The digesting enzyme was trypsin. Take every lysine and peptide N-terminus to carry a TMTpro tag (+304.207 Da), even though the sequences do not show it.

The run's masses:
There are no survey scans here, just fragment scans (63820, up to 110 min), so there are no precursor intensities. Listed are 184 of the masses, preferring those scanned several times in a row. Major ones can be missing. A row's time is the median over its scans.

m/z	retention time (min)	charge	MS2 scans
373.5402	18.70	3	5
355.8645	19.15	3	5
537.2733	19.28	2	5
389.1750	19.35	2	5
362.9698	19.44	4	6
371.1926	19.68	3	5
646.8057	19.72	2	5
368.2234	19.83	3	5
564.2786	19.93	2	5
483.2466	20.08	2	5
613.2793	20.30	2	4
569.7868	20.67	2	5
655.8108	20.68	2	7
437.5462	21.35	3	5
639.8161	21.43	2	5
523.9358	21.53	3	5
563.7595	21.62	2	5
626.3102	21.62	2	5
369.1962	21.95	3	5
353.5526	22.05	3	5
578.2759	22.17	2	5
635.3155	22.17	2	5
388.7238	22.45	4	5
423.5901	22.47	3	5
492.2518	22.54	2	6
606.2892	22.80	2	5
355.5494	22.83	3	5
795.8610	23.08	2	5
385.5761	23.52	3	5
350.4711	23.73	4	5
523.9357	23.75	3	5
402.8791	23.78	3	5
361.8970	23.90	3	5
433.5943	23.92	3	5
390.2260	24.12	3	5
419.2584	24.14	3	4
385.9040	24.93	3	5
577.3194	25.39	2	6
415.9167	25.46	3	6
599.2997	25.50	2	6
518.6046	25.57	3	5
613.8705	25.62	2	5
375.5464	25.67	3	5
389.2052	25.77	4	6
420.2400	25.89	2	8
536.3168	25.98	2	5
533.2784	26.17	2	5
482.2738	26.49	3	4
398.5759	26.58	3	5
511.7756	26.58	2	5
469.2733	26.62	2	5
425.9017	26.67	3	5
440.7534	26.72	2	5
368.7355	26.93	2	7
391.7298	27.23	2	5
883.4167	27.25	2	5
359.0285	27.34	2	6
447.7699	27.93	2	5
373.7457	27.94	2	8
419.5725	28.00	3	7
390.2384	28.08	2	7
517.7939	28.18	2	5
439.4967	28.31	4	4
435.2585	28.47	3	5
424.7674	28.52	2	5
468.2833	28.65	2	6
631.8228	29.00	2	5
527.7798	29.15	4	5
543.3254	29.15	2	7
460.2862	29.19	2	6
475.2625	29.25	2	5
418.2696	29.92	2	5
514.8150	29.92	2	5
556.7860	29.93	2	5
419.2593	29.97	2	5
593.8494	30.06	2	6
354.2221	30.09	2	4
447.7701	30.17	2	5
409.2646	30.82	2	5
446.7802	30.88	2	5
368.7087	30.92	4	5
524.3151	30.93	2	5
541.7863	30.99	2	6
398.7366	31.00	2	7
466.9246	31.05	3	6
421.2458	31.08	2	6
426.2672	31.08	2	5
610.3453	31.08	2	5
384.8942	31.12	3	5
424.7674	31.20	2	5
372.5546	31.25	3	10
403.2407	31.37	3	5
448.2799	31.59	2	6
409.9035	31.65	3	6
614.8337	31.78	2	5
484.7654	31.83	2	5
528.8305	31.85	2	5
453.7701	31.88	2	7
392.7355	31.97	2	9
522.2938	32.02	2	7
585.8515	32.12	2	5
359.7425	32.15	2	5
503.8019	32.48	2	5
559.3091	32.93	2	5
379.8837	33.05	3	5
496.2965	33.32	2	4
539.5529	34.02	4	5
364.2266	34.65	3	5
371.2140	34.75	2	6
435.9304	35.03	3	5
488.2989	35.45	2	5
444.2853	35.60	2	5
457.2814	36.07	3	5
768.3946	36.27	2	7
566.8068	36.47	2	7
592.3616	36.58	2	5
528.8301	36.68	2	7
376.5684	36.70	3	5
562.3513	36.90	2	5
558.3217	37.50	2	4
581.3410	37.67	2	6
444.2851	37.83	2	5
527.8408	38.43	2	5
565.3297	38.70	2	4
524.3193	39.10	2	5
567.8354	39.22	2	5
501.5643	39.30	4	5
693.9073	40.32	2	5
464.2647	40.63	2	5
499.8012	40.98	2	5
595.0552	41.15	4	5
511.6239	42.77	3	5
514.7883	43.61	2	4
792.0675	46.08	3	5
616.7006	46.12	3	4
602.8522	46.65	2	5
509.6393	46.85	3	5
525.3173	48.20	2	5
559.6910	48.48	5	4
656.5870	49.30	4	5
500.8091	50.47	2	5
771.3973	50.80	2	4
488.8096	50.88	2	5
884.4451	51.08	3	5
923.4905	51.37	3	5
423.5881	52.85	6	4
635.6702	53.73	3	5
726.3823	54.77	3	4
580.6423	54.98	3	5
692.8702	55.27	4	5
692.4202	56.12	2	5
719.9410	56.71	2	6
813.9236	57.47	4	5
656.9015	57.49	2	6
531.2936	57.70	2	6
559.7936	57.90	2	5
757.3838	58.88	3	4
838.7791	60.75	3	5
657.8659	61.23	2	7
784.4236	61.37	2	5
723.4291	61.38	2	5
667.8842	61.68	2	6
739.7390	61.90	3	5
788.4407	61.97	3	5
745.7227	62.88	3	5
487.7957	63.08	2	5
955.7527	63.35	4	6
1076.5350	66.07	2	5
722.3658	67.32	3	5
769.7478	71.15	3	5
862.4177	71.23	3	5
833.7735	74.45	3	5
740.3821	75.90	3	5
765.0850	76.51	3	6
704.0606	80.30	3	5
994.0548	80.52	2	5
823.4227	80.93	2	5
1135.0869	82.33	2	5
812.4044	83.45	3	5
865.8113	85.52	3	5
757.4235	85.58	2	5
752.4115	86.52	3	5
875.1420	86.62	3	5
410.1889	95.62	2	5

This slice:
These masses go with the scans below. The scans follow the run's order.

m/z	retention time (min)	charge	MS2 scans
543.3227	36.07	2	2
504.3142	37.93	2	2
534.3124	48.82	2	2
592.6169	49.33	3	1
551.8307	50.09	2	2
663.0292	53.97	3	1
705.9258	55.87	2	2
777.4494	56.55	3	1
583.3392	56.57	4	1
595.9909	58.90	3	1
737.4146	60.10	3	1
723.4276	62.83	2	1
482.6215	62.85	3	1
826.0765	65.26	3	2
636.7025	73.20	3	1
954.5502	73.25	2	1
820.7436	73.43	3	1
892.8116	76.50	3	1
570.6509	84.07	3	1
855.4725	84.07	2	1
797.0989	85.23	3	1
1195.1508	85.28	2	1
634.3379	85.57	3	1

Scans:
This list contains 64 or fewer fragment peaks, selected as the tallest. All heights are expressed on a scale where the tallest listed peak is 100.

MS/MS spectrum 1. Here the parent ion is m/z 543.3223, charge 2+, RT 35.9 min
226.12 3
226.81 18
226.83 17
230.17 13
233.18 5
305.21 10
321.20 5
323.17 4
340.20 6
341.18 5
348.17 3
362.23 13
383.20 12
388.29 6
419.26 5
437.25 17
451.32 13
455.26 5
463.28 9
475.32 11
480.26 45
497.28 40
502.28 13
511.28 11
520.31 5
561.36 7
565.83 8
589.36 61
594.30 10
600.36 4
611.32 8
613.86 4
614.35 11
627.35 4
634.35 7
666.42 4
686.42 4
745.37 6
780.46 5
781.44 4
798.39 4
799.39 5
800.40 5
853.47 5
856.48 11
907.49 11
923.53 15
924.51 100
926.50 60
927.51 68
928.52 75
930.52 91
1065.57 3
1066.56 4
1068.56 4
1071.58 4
Top candidate: GINPPQR
ID confidence: 0.50
Runners-up: other, probability 0.50
Fragment ions:
305.21: whole tag
323.17: int PPQ
362.23: b1
383.20: y3-NH3
475.32: b2
480.26: y4-NH3
497.28: y4
561.36: a3
589.36: b3
594.30: y5-NH3
611.32: y5
686.42: b4

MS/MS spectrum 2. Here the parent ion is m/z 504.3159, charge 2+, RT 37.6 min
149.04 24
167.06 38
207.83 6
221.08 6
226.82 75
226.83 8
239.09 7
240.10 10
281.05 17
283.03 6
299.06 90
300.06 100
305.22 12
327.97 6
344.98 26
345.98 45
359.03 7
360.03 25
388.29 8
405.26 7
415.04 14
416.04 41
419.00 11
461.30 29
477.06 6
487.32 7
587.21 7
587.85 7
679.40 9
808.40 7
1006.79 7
Top candidate: not identified

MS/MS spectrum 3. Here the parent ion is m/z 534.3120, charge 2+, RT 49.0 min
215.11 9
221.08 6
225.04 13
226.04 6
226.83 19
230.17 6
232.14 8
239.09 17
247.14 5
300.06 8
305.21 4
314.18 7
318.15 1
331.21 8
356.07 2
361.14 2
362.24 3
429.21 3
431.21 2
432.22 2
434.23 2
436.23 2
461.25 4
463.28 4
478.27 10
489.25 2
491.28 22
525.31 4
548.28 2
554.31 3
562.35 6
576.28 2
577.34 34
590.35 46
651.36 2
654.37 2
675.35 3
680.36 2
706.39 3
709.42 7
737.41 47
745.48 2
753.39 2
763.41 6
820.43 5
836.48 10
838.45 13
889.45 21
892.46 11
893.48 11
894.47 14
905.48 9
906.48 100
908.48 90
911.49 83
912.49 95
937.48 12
Top candidate: GEVFVGR
ID confidence: 0.98
Runners-up: -
Fragment ions:
215.11: y2-NH3
232.14: y2
305.21: whole tag
314.18: y3-NH3
331.21: y3
362.24: b1
461.25: y4-NH3
463.28: a2
478.27: y4
491.28: b2
525.31: precursor-H2O^2+
562.35: a3
577.34: y5
590.35: b3
706.39: y6
709.42: a4
737.41: b4
836.48: b5

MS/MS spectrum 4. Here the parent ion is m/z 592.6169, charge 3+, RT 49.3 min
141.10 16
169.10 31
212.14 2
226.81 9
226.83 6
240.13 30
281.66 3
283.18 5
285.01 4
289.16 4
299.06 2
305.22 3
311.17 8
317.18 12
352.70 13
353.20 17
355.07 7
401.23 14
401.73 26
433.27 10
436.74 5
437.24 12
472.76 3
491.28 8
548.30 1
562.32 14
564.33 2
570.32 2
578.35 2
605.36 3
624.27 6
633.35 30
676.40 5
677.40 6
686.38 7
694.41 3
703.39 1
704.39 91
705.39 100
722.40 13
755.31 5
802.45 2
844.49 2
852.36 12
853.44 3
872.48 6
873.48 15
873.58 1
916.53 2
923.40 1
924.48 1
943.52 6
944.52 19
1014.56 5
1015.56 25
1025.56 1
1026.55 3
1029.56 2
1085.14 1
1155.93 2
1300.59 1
Top candidate: ATTGSMAPMGYDNR
ID confidence: 0.99
Runners-up: -
Fragment ions:
289.16: y2
305.22: whole tag
578.35: b3
624.27: y5
694.41: a5
704.39: b5-H2O
722.40: b5
755.31: y6
852.36: y7
853.44: b6
923.40: y8
924.48: b7

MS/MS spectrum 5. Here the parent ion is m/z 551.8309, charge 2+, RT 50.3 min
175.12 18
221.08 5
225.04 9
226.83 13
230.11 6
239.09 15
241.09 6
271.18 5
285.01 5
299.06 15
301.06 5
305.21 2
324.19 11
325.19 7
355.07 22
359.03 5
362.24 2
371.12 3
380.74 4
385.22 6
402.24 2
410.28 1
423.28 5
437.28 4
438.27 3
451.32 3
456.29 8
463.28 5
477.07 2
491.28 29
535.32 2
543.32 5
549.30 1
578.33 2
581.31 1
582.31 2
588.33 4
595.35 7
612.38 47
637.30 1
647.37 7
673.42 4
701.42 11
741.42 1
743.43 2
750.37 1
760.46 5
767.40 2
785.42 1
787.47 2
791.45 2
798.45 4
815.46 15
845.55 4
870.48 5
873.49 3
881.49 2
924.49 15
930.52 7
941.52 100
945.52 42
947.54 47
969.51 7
Top candidate: GEPLNLR
ID confidence: 0.98
Runners-up: -
Fragment ions:
175.12: y1
271.18: y2-NH3
305.21: whole tag
325.19: int PLN
362.24: b1
385.22: y3-NH3
402.24: y3
438.27: int PLNL
463.28: a2
491.28: b2
543.32: precursor-NH3^2+
588.33: b3
595.35: y5-NH3
612.38: y5
673.42: a4
701.42: b4
741.42: y6
815.46: b5

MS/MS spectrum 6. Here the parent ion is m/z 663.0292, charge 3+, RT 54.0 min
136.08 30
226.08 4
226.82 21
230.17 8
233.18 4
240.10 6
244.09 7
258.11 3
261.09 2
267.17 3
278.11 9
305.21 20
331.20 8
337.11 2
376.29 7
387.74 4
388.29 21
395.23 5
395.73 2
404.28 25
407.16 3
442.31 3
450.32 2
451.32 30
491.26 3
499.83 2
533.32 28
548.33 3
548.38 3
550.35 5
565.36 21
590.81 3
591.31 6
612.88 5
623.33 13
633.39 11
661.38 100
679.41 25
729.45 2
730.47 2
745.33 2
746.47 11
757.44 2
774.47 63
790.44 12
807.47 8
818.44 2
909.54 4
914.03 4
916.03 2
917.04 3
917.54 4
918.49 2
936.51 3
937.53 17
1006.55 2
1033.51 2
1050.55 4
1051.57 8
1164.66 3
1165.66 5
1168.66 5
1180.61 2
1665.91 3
Top candidate: VEQIYNEQNNK
ID confidence: 0.99
Runners-up: -
Fragment ions:
136.08: Imm-Y
226.08: int NE-H2O
240.10: int EQ-H2O
244.09: int NE
258.11: int EQ
278.11: int YN
305.21: whole tag
376.29: a1
404.28: b1
407.16: int YNE
451.32: y1
533.32: b2
548.33: y2-NH3
565.36: y2
633.39: a3
661.38: b3
679.41: y3
746.47: a4
757.44: b4-NH3
774.47: b4
790.44: y4-NH3
807.47: y4
909.54: a5
918.49: y5-H2O
936.51: y5
937.53: b5
1033.51: y6-NH3
1050.55: y6
1051.57: b6
1180.61: b7

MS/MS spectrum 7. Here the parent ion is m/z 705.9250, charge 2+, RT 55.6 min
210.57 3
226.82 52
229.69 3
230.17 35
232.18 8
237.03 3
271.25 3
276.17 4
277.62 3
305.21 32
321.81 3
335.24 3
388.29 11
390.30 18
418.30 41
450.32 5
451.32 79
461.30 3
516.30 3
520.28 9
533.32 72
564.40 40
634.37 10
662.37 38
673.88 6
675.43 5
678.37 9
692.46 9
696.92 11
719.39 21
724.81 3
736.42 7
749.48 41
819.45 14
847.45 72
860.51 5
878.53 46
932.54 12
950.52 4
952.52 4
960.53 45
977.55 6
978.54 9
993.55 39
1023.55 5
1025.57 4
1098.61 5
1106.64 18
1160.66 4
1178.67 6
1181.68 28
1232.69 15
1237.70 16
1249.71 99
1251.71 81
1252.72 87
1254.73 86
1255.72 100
Top candidate: LDEGQLK
ID confidence: 0.99
Runners-up: -
Fragment ions:
305.21: whole tag
390.30: a1
418.30: b1
451.32: y1
533.32: b2
564.40: y2
634.37: a3
662.37: b3
675.43: y3-NH3
692.46: y3
696.92: precursor-H2O^2+
719.39: b4
749.48: y4
819.45: a5
847.45: b5
860.51: y5-H2O
878.53: y5
932.54: a6
960.53: b6
993.55: y6

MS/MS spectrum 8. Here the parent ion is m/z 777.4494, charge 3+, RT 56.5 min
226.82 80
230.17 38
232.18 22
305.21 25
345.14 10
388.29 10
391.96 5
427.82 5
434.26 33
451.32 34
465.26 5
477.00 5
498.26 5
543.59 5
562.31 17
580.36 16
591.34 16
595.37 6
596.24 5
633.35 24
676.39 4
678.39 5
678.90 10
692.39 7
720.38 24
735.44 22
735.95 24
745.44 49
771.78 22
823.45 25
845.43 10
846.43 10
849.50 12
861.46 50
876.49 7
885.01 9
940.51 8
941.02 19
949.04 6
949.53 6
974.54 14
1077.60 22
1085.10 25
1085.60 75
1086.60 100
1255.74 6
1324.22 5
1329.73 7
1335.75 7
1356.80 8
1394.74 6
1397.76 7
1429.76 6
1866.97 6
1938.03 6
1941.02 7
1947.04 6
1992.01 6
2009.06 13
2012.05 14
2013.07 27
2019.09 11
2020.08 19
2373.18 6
Top candidate: EQALDITKNEEK
ID confidence: 0.50
Runners-up: EQALDLTKNEEK, probability 0.50
Fragment ions (best match):
305.21: whole tag
434.26: b1
451.32: y1
562.31: b2
580.36: y2
633.35: b3
676.39: int KNE
678.90: y6^2+
735.44: y7^2+
735.95: y7^2+ 13C
745.44: b8-H2O^2+
771.78: precursor-NH3^3+
823.45: y4
849.50: y9^2+
861.46: b5
885.01: y10^2+
940.51: b11^2+
949.04: y11^2+
974.54: b6
1255.74: y5
1356.80: y6

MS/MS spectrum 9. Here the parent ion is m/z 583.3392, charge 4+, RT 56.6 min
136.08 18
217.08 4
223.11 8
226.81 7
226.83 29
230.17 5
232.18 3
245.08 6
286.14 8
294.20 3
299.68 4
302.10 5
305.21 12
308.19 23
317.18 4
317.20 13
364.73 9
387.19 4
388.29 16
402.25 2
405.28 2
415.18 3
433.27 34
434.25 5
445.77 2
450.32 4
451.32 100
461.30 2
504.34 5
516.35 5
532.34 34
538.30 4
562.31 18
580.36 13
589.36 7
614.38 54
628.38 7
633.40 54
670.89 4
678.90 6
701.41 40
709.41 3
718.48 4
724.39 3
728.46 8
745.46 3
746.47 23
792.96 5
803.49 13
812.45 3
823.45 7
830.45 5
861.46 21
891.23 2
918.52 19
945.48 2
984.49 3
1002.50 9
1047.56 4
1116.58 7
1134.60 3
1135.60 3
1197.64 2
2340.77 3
Top candidate: EQALDITKNEEK
ID confidence: 0.50
Runners-up: EQALDLTKNEEK, probability 0.50
Fragment ions (best match):
305.21: whole tag
434.25: b1
451.32: y1
562.31: b2
580.36: y2
628.38: y5^2+
678.90: y6^2+
709.41: y3
792.96: y8^2+
823.45: y4
861.46: b5

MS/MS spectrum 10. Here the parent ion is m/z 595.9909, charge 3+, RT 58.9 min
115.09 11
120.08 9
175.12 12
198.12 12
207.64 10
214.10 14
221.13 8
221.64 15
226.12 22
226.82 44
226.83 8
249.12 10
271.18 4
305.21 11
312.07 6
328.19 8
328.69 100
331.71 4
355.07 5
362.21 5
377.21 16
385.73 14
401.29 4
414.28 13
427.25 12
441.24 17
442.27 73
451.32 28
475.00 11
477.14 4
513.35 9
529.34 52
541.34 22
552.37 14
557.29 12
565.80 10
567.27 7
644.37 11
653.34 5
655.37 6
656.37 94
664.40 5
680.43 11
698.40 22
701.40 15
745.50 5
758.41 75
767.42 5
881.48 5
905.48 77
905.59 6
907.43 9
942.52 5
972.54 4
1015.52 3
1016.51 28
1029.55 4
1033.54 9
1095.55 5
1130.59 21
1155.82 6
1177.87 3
Top candidate: HVDPQFGGDGALLR
ID confidence: 0.99
Runners-up: -
Fragment ions:
120.08: Imm-F
175.12: y1
198.12: int PQ-CO
221.64: b1^2+
226.12: int PQ
271.18: b2^2+
305.21: whole tag
328.69: b3^2+
377.21: b4^2+
401.29: y3
414.28: a1
441.24: b5^2+
442.27: b1
513.35: a2
529.34: y5
541.34: b2
557.29: y11-NH3^2+
565.80: y11^2+
644.37: y6
656.37: b3
701.40: y7
758.41: y8
881.48: b5
905.48: y9
1016.51: y10-NH3
1033.54: y10
1130.59: y11

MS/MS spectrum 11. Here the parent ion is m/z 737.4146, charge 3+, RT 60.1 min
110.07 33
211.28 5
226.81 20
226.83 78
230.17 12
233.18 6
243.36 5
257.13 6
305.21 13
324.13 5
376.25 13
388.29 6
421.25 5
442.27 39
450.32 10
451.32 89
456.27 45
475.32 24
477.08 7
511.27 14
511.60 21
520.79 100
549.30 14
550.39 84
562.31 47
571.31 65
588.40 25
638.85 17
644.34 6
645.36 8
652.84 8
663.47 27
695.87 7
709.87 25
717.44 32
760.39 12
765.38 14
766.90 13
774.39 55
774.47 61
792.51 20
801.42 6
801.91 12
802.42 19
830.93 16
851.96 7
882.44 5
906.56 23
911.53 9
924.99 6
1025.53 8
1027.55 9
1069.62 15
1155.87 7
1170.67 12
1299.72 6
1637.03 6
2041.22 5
Top candidate: AVIEGHETYNEIVK
ID confidence: 0.99
Runners-up: -
Fragment ions:
110.07: Imm-H
305.21: whole tag
324.13: int EGH
376.25: b1
451.32: y1
456.27: b6^2+
475.32: b2
520.79: b7^2+
550.39: y2
562.31: b8-H2O^2+
571.31: b8^2+
588.40: b3
652.84: b9^2+
663.47: y3
709.87: b10^2+
717.44: b4
765.38: b11-H2O^2+
774.39: b11^2+
774.47: b5
792.51: y4
830.93: b12^2+
906.56: y5
911.53: b6
1069.62: y6
1170.67: y7
1299.72: y8

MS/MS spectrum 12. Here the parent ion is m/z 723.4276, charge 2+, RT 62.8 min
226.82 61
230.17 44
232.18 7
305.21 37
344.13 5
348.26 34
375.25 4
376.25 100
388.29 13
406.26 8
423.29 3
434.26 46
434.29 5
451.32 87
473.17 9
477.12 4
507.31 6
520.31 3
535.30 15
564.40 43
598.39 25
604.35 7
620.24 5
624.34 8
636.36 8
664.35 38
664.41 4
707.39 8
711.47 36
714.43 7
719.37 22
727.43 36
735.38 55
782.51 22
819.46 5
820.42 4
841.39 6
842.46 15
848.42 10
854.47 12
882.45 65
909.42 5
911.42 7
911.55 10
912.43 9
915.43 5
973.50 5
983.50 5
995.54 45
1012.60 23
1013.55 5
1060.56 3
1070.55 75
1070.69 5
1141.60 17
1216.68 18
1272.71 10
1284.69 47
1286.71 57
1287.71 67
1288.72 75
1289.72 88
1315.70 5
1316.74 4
Top candidate: ETEAFLK
ID confidence: 0.99
Runners-up: -
Fragment ions:
305.21: whole tag
406.26: a1
434.26: b1
434.29: y1-NH3
451.32: y1
507.31: a2
535.30: b2
564.40: y2
636.36: a3
664.35: b3
707.39: a4
711.47: y3
714.43: precursor-H2O^2+
735.38: b4
782.51: y4
882.45: b5
911.55: y5
995.54: b6
1012.60: y6
Likely also present: APMDEFK (2+, m/z 723.40): y2 598.39, b3 604.35, b4 719.37, y3 727.43, y4 842.46, b5 848.42, y5 973.50, y6 1070.55

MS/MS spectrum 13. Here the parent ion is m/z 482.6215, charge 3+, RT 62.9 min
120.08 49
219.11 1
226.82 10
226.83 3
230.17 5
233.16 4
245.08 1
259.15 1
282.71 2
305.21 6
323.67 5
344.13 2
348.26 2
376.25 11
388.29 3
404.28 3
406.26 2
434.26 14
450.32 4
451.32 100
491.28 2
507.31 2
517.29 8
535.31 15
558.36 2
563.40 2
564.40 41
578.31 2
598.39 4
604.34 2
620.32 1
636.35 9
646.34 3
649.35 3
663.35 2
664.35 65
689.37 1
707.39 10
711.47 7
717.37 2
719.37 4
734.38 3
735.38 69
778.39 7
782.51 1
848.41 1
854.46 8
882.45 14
Same neutral mass as scan 12, in a different charge state and at about the same time. Shared peaks include scan 12's b2, b3, b4, b5, y1, y2, y3 and y4.
Top candidate: ETEAFLK
ID confidence: 0.99
Runners-up: -
Fragment ions:
120.08: Imm-F
219.11: int AF
282.71: y2^2+
305.21: whole tag
406.26: a1
434.26: b1
451.32: y1
507.31: a2
517.29: b2-H2O
535.31: b2
564.40: y2
636.35: a3
646.34: b3-H2O
664.35: b3
707.39: a4
711.47: y3
717.37: b4-H2O
735.38: b4
782.51: y4
854.46: a5
882.45: b5

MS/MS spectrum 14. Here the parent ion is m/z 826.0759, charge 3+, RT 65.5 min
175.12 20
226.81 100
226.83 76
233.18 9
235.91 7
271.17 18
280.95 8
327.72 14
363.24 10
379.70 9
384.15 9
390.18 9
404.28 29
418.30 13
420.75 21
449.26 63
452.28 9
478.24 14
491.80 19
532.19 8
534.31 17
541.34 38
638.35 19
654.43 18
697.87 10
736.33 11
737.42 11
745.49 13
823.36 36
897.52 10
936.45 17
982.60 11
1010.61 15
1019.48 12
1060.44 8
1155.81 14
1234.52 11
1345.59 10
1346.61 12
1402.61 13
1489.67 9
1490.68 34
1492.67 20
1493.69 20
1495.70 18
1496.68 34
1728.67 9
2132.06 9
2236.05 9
Top candidate: VHLADGLGPDNM[+15.9949]LSEEAMTR
ID confidence: 0.99
Runners-up: -
Fragment ions:
175.12: y1
271.17: b2^2+
327.72: b3^2+
363.24: b4^2+
384.15: int GPDN
390.18: y3-NH3
404.28: b1
420.75: b5^2+
449.26: b6^2+
478.24: y4
534.31: b8^2+
541.34: b2
654.43: b3
736.33: y6
823.36: y7
936.45: y8
1019.48: y9-CH4SO

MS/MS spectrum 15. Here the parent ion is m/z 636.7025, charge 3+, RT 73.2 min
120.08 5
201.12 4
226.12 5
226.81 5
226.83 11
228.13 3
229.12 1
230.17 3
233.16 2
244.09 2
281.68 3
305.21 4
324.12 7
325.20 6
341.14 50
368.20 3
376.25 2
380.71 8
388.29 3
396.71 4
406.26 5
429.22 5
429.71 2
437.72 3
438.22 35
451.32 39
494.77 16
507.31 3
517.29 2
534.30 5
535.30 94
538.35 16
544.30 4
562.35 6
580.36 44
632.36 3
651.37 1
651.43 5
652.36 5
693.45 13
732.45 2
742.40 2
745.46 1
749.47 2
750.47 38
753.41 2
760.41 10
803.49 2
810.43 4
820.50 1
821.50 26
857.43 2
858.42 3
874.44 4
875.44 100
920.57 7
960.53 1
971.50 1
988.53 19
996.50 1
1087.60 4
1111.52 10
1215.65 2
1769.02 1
Top candidate: TEPQDIVAGLEK
ID confidence: 0.99
Runners-up: -
Fragment ions:
201.12: int DI-CO
226.12: int PQ
228.13: int VAG
229.12: int DI
244.09: int QD
281.68: y2-H2O^2+
305.21: whole tag
341.14: int PQD
406.26: b1
451.32: y1
507.31: a2
517.29: b2-H2O
535.30: b2
562.35: y2-H2O
580.36: y2
632.36: b3
693.45: y3
732.45: y4-H2O
742.40: b4-H2O
750.47: y4
760.41: b4
803.49: y5-H2O
821.50: y5
857.43: b5-H2O
858.42: b5-NH3
875.44: b5
920.57: y6
960.53: a6
971.50: b6-NH3
988.53: b6
1087.60: b7
1215.65: b9

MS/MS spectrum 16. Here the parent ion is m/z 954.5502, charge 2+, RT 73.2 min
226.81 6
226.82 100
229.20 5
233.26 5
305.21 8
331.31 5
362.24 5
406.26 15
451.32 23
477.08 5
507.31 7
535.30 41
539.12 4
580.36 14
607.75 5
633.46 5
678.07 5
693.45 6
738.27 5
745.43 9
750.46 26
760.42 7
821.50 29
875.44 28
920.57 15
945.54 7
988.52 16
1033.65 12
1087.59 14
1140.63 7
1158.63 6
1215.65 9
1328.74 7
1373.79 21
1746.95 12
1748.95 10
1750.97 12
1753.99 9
The same neutral mass as scan 15, at another charge and at about the same time. The peaks in common include scan 15's b7, b9, y1, y2, y3, y4, y5 and y6.
Top candidate: TEPQDIVAGLEK
ID confidence: 0.99
Runners-up: -
Fragment ions:
305.21: whole tag
406.26: b1
451.32: y1
507.31: a2
535.30: b2
580.36: y2
693.45: y3
750.46: y4
760.42: b4
821.50: y5
875.44: b5
920.57: y6
945.54: precursor-H2O^2+
988.52: b6
1033.65: y7
1087.59: b7
1158.63: b8
1215.65: b9
1328.74: b10
1373.79: y10

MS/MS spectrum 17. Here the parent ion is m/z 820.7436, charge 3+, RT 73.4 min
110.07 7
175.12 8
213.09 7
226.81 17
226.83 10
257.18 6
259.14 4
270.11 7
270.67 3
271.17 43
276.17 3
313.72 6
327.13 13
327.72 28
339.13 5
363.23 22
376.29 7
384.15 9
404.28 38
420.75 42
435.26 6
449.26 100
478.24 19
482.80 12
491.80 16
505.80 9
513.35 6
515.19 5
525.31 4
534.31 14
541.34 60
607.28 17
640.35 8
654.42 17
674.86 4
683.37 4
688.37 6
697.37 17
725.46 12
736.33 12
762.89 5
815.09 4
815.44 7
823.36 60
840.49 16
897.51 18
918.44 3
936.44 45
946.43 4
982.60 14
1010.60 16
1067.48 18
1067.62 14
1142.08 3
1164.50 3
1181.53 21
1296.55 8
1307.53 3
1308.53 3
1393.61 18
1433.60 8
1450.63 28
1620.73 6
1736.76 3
Against scan 14, this peptide measures about 16.00 Da lighter. Shared peaks include that scan's b5^2+, b6^2+, b8^2+, y1, y4, y6, y7 and y8.
Top candidate: VHLADGLGPDNMLSEEAMTR
ID confidence: 0.99
Runners-up: -
Fragment ions:
110.07: Imm-H
175.12: y1
213.09: int PD
259.14: y2-NH3
270.11: int GPD
271.17: b2^2+
276.17: y2
327.13: int PDN
327.72: b3^2+
363.23: b4^2+
376.29: a1
384.15: int GPDN
404.28: b1
420.75: b5^2+
449.26: b6^2+
478.24: y4
505.80: b7^2+
513.35: a2
525.31: b8-H2O^2+
534.31: b8^2+
541.34: b2
607.28: y5
640.35: b10^2+
654.42: b3
688.37: b11-H2O^2+
697.37: b11^2+
725.46: b4
736.33: y6
762.89: b12^2+
823.36: y7
840.49: b5
897.51: b6
918.44: y8-H2O
936.44: y8
982.60: a7
1010.60: b7
1067.48: y9
1067.62: b8
1164.50: y10-NH3
1181.53: y10
1296.55: y11
1393.61: y12
1433.60: y13-NH3
1450.63: y13
1620.73: y15

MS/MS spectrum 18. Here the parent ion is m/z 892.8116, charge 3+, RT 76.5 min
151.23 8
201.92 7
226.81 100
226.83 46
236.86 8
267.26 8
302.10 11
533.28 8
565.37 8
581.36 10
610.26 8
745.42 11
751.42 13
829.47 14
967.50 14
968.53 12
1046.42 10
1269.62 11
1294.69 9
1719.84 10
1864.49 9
Top candidate: LYTTNADGELITIDTADNK
ID confidence: 0.90
Runners-up: -
Fragment ions:
302.10: int DGE
565.37: y2
581.36: b2
751.42: y4
967.50: y6
968.53: b6
1269.62: b9
1294.69: y9

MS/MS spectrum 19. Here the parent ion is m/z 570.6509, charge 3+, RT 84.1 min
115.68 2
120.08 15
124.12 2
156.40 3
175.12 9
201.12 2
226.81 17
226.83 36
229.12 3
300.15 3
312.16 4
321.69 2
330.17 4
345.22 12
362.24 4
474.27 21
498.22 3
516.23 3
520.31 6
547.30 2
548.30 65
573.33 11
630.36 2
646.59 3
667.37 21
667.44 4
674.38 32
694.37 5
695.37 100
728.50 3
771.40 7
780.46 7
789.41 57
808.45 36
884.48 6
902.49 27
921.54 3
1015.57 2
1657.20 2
Top candidate: GGEFIIDTVEAVR
ID confidence: 0.99
Runners-up: -
Fragment ions:
120.08: Imm-F
175.12: y1
201.12: int TV
229.12: int ID
300.15: int VEA
312.16: int IDT-H2O
330.17: int IDT
345.22: y3
362.24: b1
474.27: y4
520.31: a3
548.30: b3
573.33: y5
667.37: a4
674.38: y6
695.37: b4
771.40: y7-H2O
780.46: a5
789.41: y7
808.45: b5
884.48: y8-H2O
902.49: y8
921.54: b6
1015.57: y9

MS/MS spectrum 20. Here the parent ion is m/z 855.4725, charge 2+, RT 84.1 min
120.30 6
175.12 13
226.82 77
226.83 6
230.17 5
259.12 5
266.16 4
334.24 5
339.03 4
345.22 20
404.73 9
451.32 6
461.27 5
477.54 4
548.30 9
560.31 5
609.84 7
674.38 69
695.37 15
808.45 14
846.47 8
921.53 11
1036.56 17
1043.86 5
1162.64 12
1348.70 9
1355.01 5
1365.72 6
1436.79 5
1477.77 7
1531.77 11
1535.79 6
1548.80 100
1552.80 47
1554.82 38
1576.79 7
The same neutral mass as scan 19, in a different charge state and at about the same time. Recurring here: scan 19's b3, b4, b5, b6, y1, y3 and y6.
Top candidate: GGEFIIDTVEAVR
ID confidence: 0.99
Runners-up: -
Fragment ions:
175.12: y1
334.24: a1
345.22: y3
548.30: b3
674.38: y6
695.37: b4
808.45: b5
846.47: precursor-H2O^2+
921.53: b6
1036.56: b7
1162.64: y10
1348.70: y12
1365.72: b10

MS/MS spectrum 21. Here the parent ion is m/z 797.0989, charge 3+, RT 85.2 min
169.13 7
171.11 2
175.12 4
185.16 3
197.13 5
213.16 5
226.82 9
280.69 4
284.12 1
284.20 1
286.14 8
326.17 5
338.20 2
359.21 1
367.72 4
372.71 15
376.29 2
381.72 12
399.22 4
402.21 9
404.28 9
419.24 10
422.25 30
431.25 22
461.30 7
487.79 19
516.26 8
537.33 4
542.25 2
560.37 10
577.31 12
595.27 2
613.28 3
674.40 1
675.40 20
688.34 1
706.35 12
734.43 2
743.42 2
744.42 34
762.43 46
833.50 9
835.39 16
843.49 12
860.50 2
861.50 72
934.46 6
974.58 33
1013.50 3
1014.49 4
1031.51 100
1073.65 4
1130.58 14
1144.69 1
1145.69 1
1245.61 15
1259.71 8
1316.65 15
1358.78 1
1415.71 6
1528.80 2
Top candidate: VGVDSVLVADVPVEESAPFR
ID confidence: 0.99
Runners-up: -
Fragment ions:
169.13: int VP-CO
171.11: int VA
175.12: y1
185.16: int VL-CO
197.13: int VP
213.16: int VL
284.20: int LVA
286.14: int VAD
326.17: int PVE
376.29: a1
399.22: int LVAD
402.21: y3-NH3
404.28: b1
419.24: y3
461.30: b2
516.26: y9^2+
542.25: int PVEES
560.37: b3
577.31: y5
613.28: int PVEESA
675.40: b4
688.34: y6-H2O
706.35: y6
734.43: a5
744.42: b5-H2O
762.43: b5
833.50: a6
835.39: y7
843.49: b6-H2O
861.50: b6
934.46: y8
974.58: b7
1013.50: y9-H2O
1014.49: y9-NH3
1031.51: y9
1073.65: b8
1130.58: y10
1144.69: b9
1145.69: b9 13C
1245.61: y11
1259.71: b10
1316.65: y12
1358.78: b11
1415.71: y13
1528.80: y14

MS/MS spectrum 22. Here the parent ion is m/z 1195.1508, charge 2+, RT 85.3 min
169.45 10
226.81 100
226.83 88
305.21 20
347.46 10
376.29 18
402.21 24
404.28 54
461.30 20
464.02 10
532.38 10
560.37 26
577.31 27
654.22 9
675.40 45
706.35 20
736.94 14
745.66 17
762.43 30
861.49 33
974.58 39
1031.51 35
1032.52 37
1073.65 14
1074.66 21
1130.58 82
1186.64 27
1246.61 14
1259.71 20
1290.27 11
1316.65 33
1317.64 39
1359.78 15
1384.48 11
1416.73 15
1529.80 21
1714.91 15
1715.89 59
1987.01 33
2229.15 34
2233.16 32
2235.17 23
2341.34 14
The same neutral mass as scan 21, at another charge and at about the same time. The peaks in common include scan 21's b7, b8, b10, y5, y6, y9, y10 and y12.
Top candidate: VGVDSVLVADVPVEESAPFR
ID confidence: 0.99
Runners-up: -
Fragment ions:
305.21: whole tag
376.29: a1
402.21: y3-NH3
404.28: b1
461.30: b2
532.38: a3
560.37: b3
577.31: y5
675.40: b4
706.35: y6
762.43: b5
861.49: b6
974.58: b7
1031.51: y9
1032.52: y9 13C
1073.65: b8
1130.58: y10
1186.64: precursor-NH3^2+
1259.71: b10
1316.65: y12
1317.64: y12 13C
1714.91: y16

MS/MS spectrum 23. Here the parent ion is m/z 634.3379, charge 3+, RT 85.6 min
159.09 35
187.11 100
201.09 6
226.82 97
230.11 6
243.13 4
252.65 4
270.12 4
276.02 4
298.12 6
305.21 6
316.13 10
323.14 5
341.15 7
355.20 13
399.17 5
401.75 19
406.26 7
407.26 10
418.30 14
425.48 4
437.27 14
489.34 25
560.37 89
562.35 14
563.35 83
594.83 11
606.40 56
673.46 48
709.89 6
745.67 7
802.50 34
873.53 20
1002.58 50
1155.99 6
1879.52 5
Top candidate: LAAIEAEWETQPAPA
ID confidence: 0.99
Runners-up: -
Fragment ions:
159.09: Imm-W
187.11: y2
201.09: int EA
230.11: int TQ
243.13: int IE
298.12: int EW-H2O
305.21: whole tag
316.13: int EW
355.20: y4
418.30: b1
489.34: b2
560.37: b3
673.46: b4
802.50: b5
873.53: b6
1002.58: b7

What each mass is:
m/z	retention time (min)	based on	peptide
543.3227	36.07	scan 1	GINPPQR (uncertain)
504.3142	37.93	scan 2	no label
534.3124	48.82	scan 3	GEVFVGR
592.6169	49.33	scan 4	ATTGSMAPMGYDNR
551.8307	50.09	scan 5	GEPLNLR
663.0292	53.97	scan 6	VEQIYNEQNNK
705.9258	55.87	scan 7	LDEGQLK
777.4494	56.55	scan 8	EQALDITKNEEK (I or L uncertain)
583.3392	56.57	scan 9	EQALDITKNEEK (I or L uncertain)
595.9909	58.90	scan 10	HVDPQFGGDGALLR
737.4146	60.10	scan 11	AVIEGHETYNEIVK
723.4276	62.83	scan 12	ETEAFLK
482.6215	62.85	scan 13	ETEAFLK
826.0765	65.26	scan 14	VHLADGLGPDNM[+15.9949]LSEEAMTR
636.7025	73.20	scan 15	TEPQDIVAGLEK
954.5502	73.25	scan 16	TEPQDIVAGLEK
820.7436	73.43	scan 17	VHLADGLGPDNMLSEEAMTR
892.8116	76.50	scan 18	LYTTNADGELITIDTADNK
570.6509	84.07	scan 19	GGEFIIDTVEAVR
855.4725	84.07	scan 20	GGEFIIDTVEAVR
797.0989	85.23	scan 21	VGVDSVLVADVPVEESAPFR
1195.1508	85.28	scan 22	VGVDSVLVADVPVEESAPFR
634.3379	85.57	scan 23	LAAIEAEWETQPAPA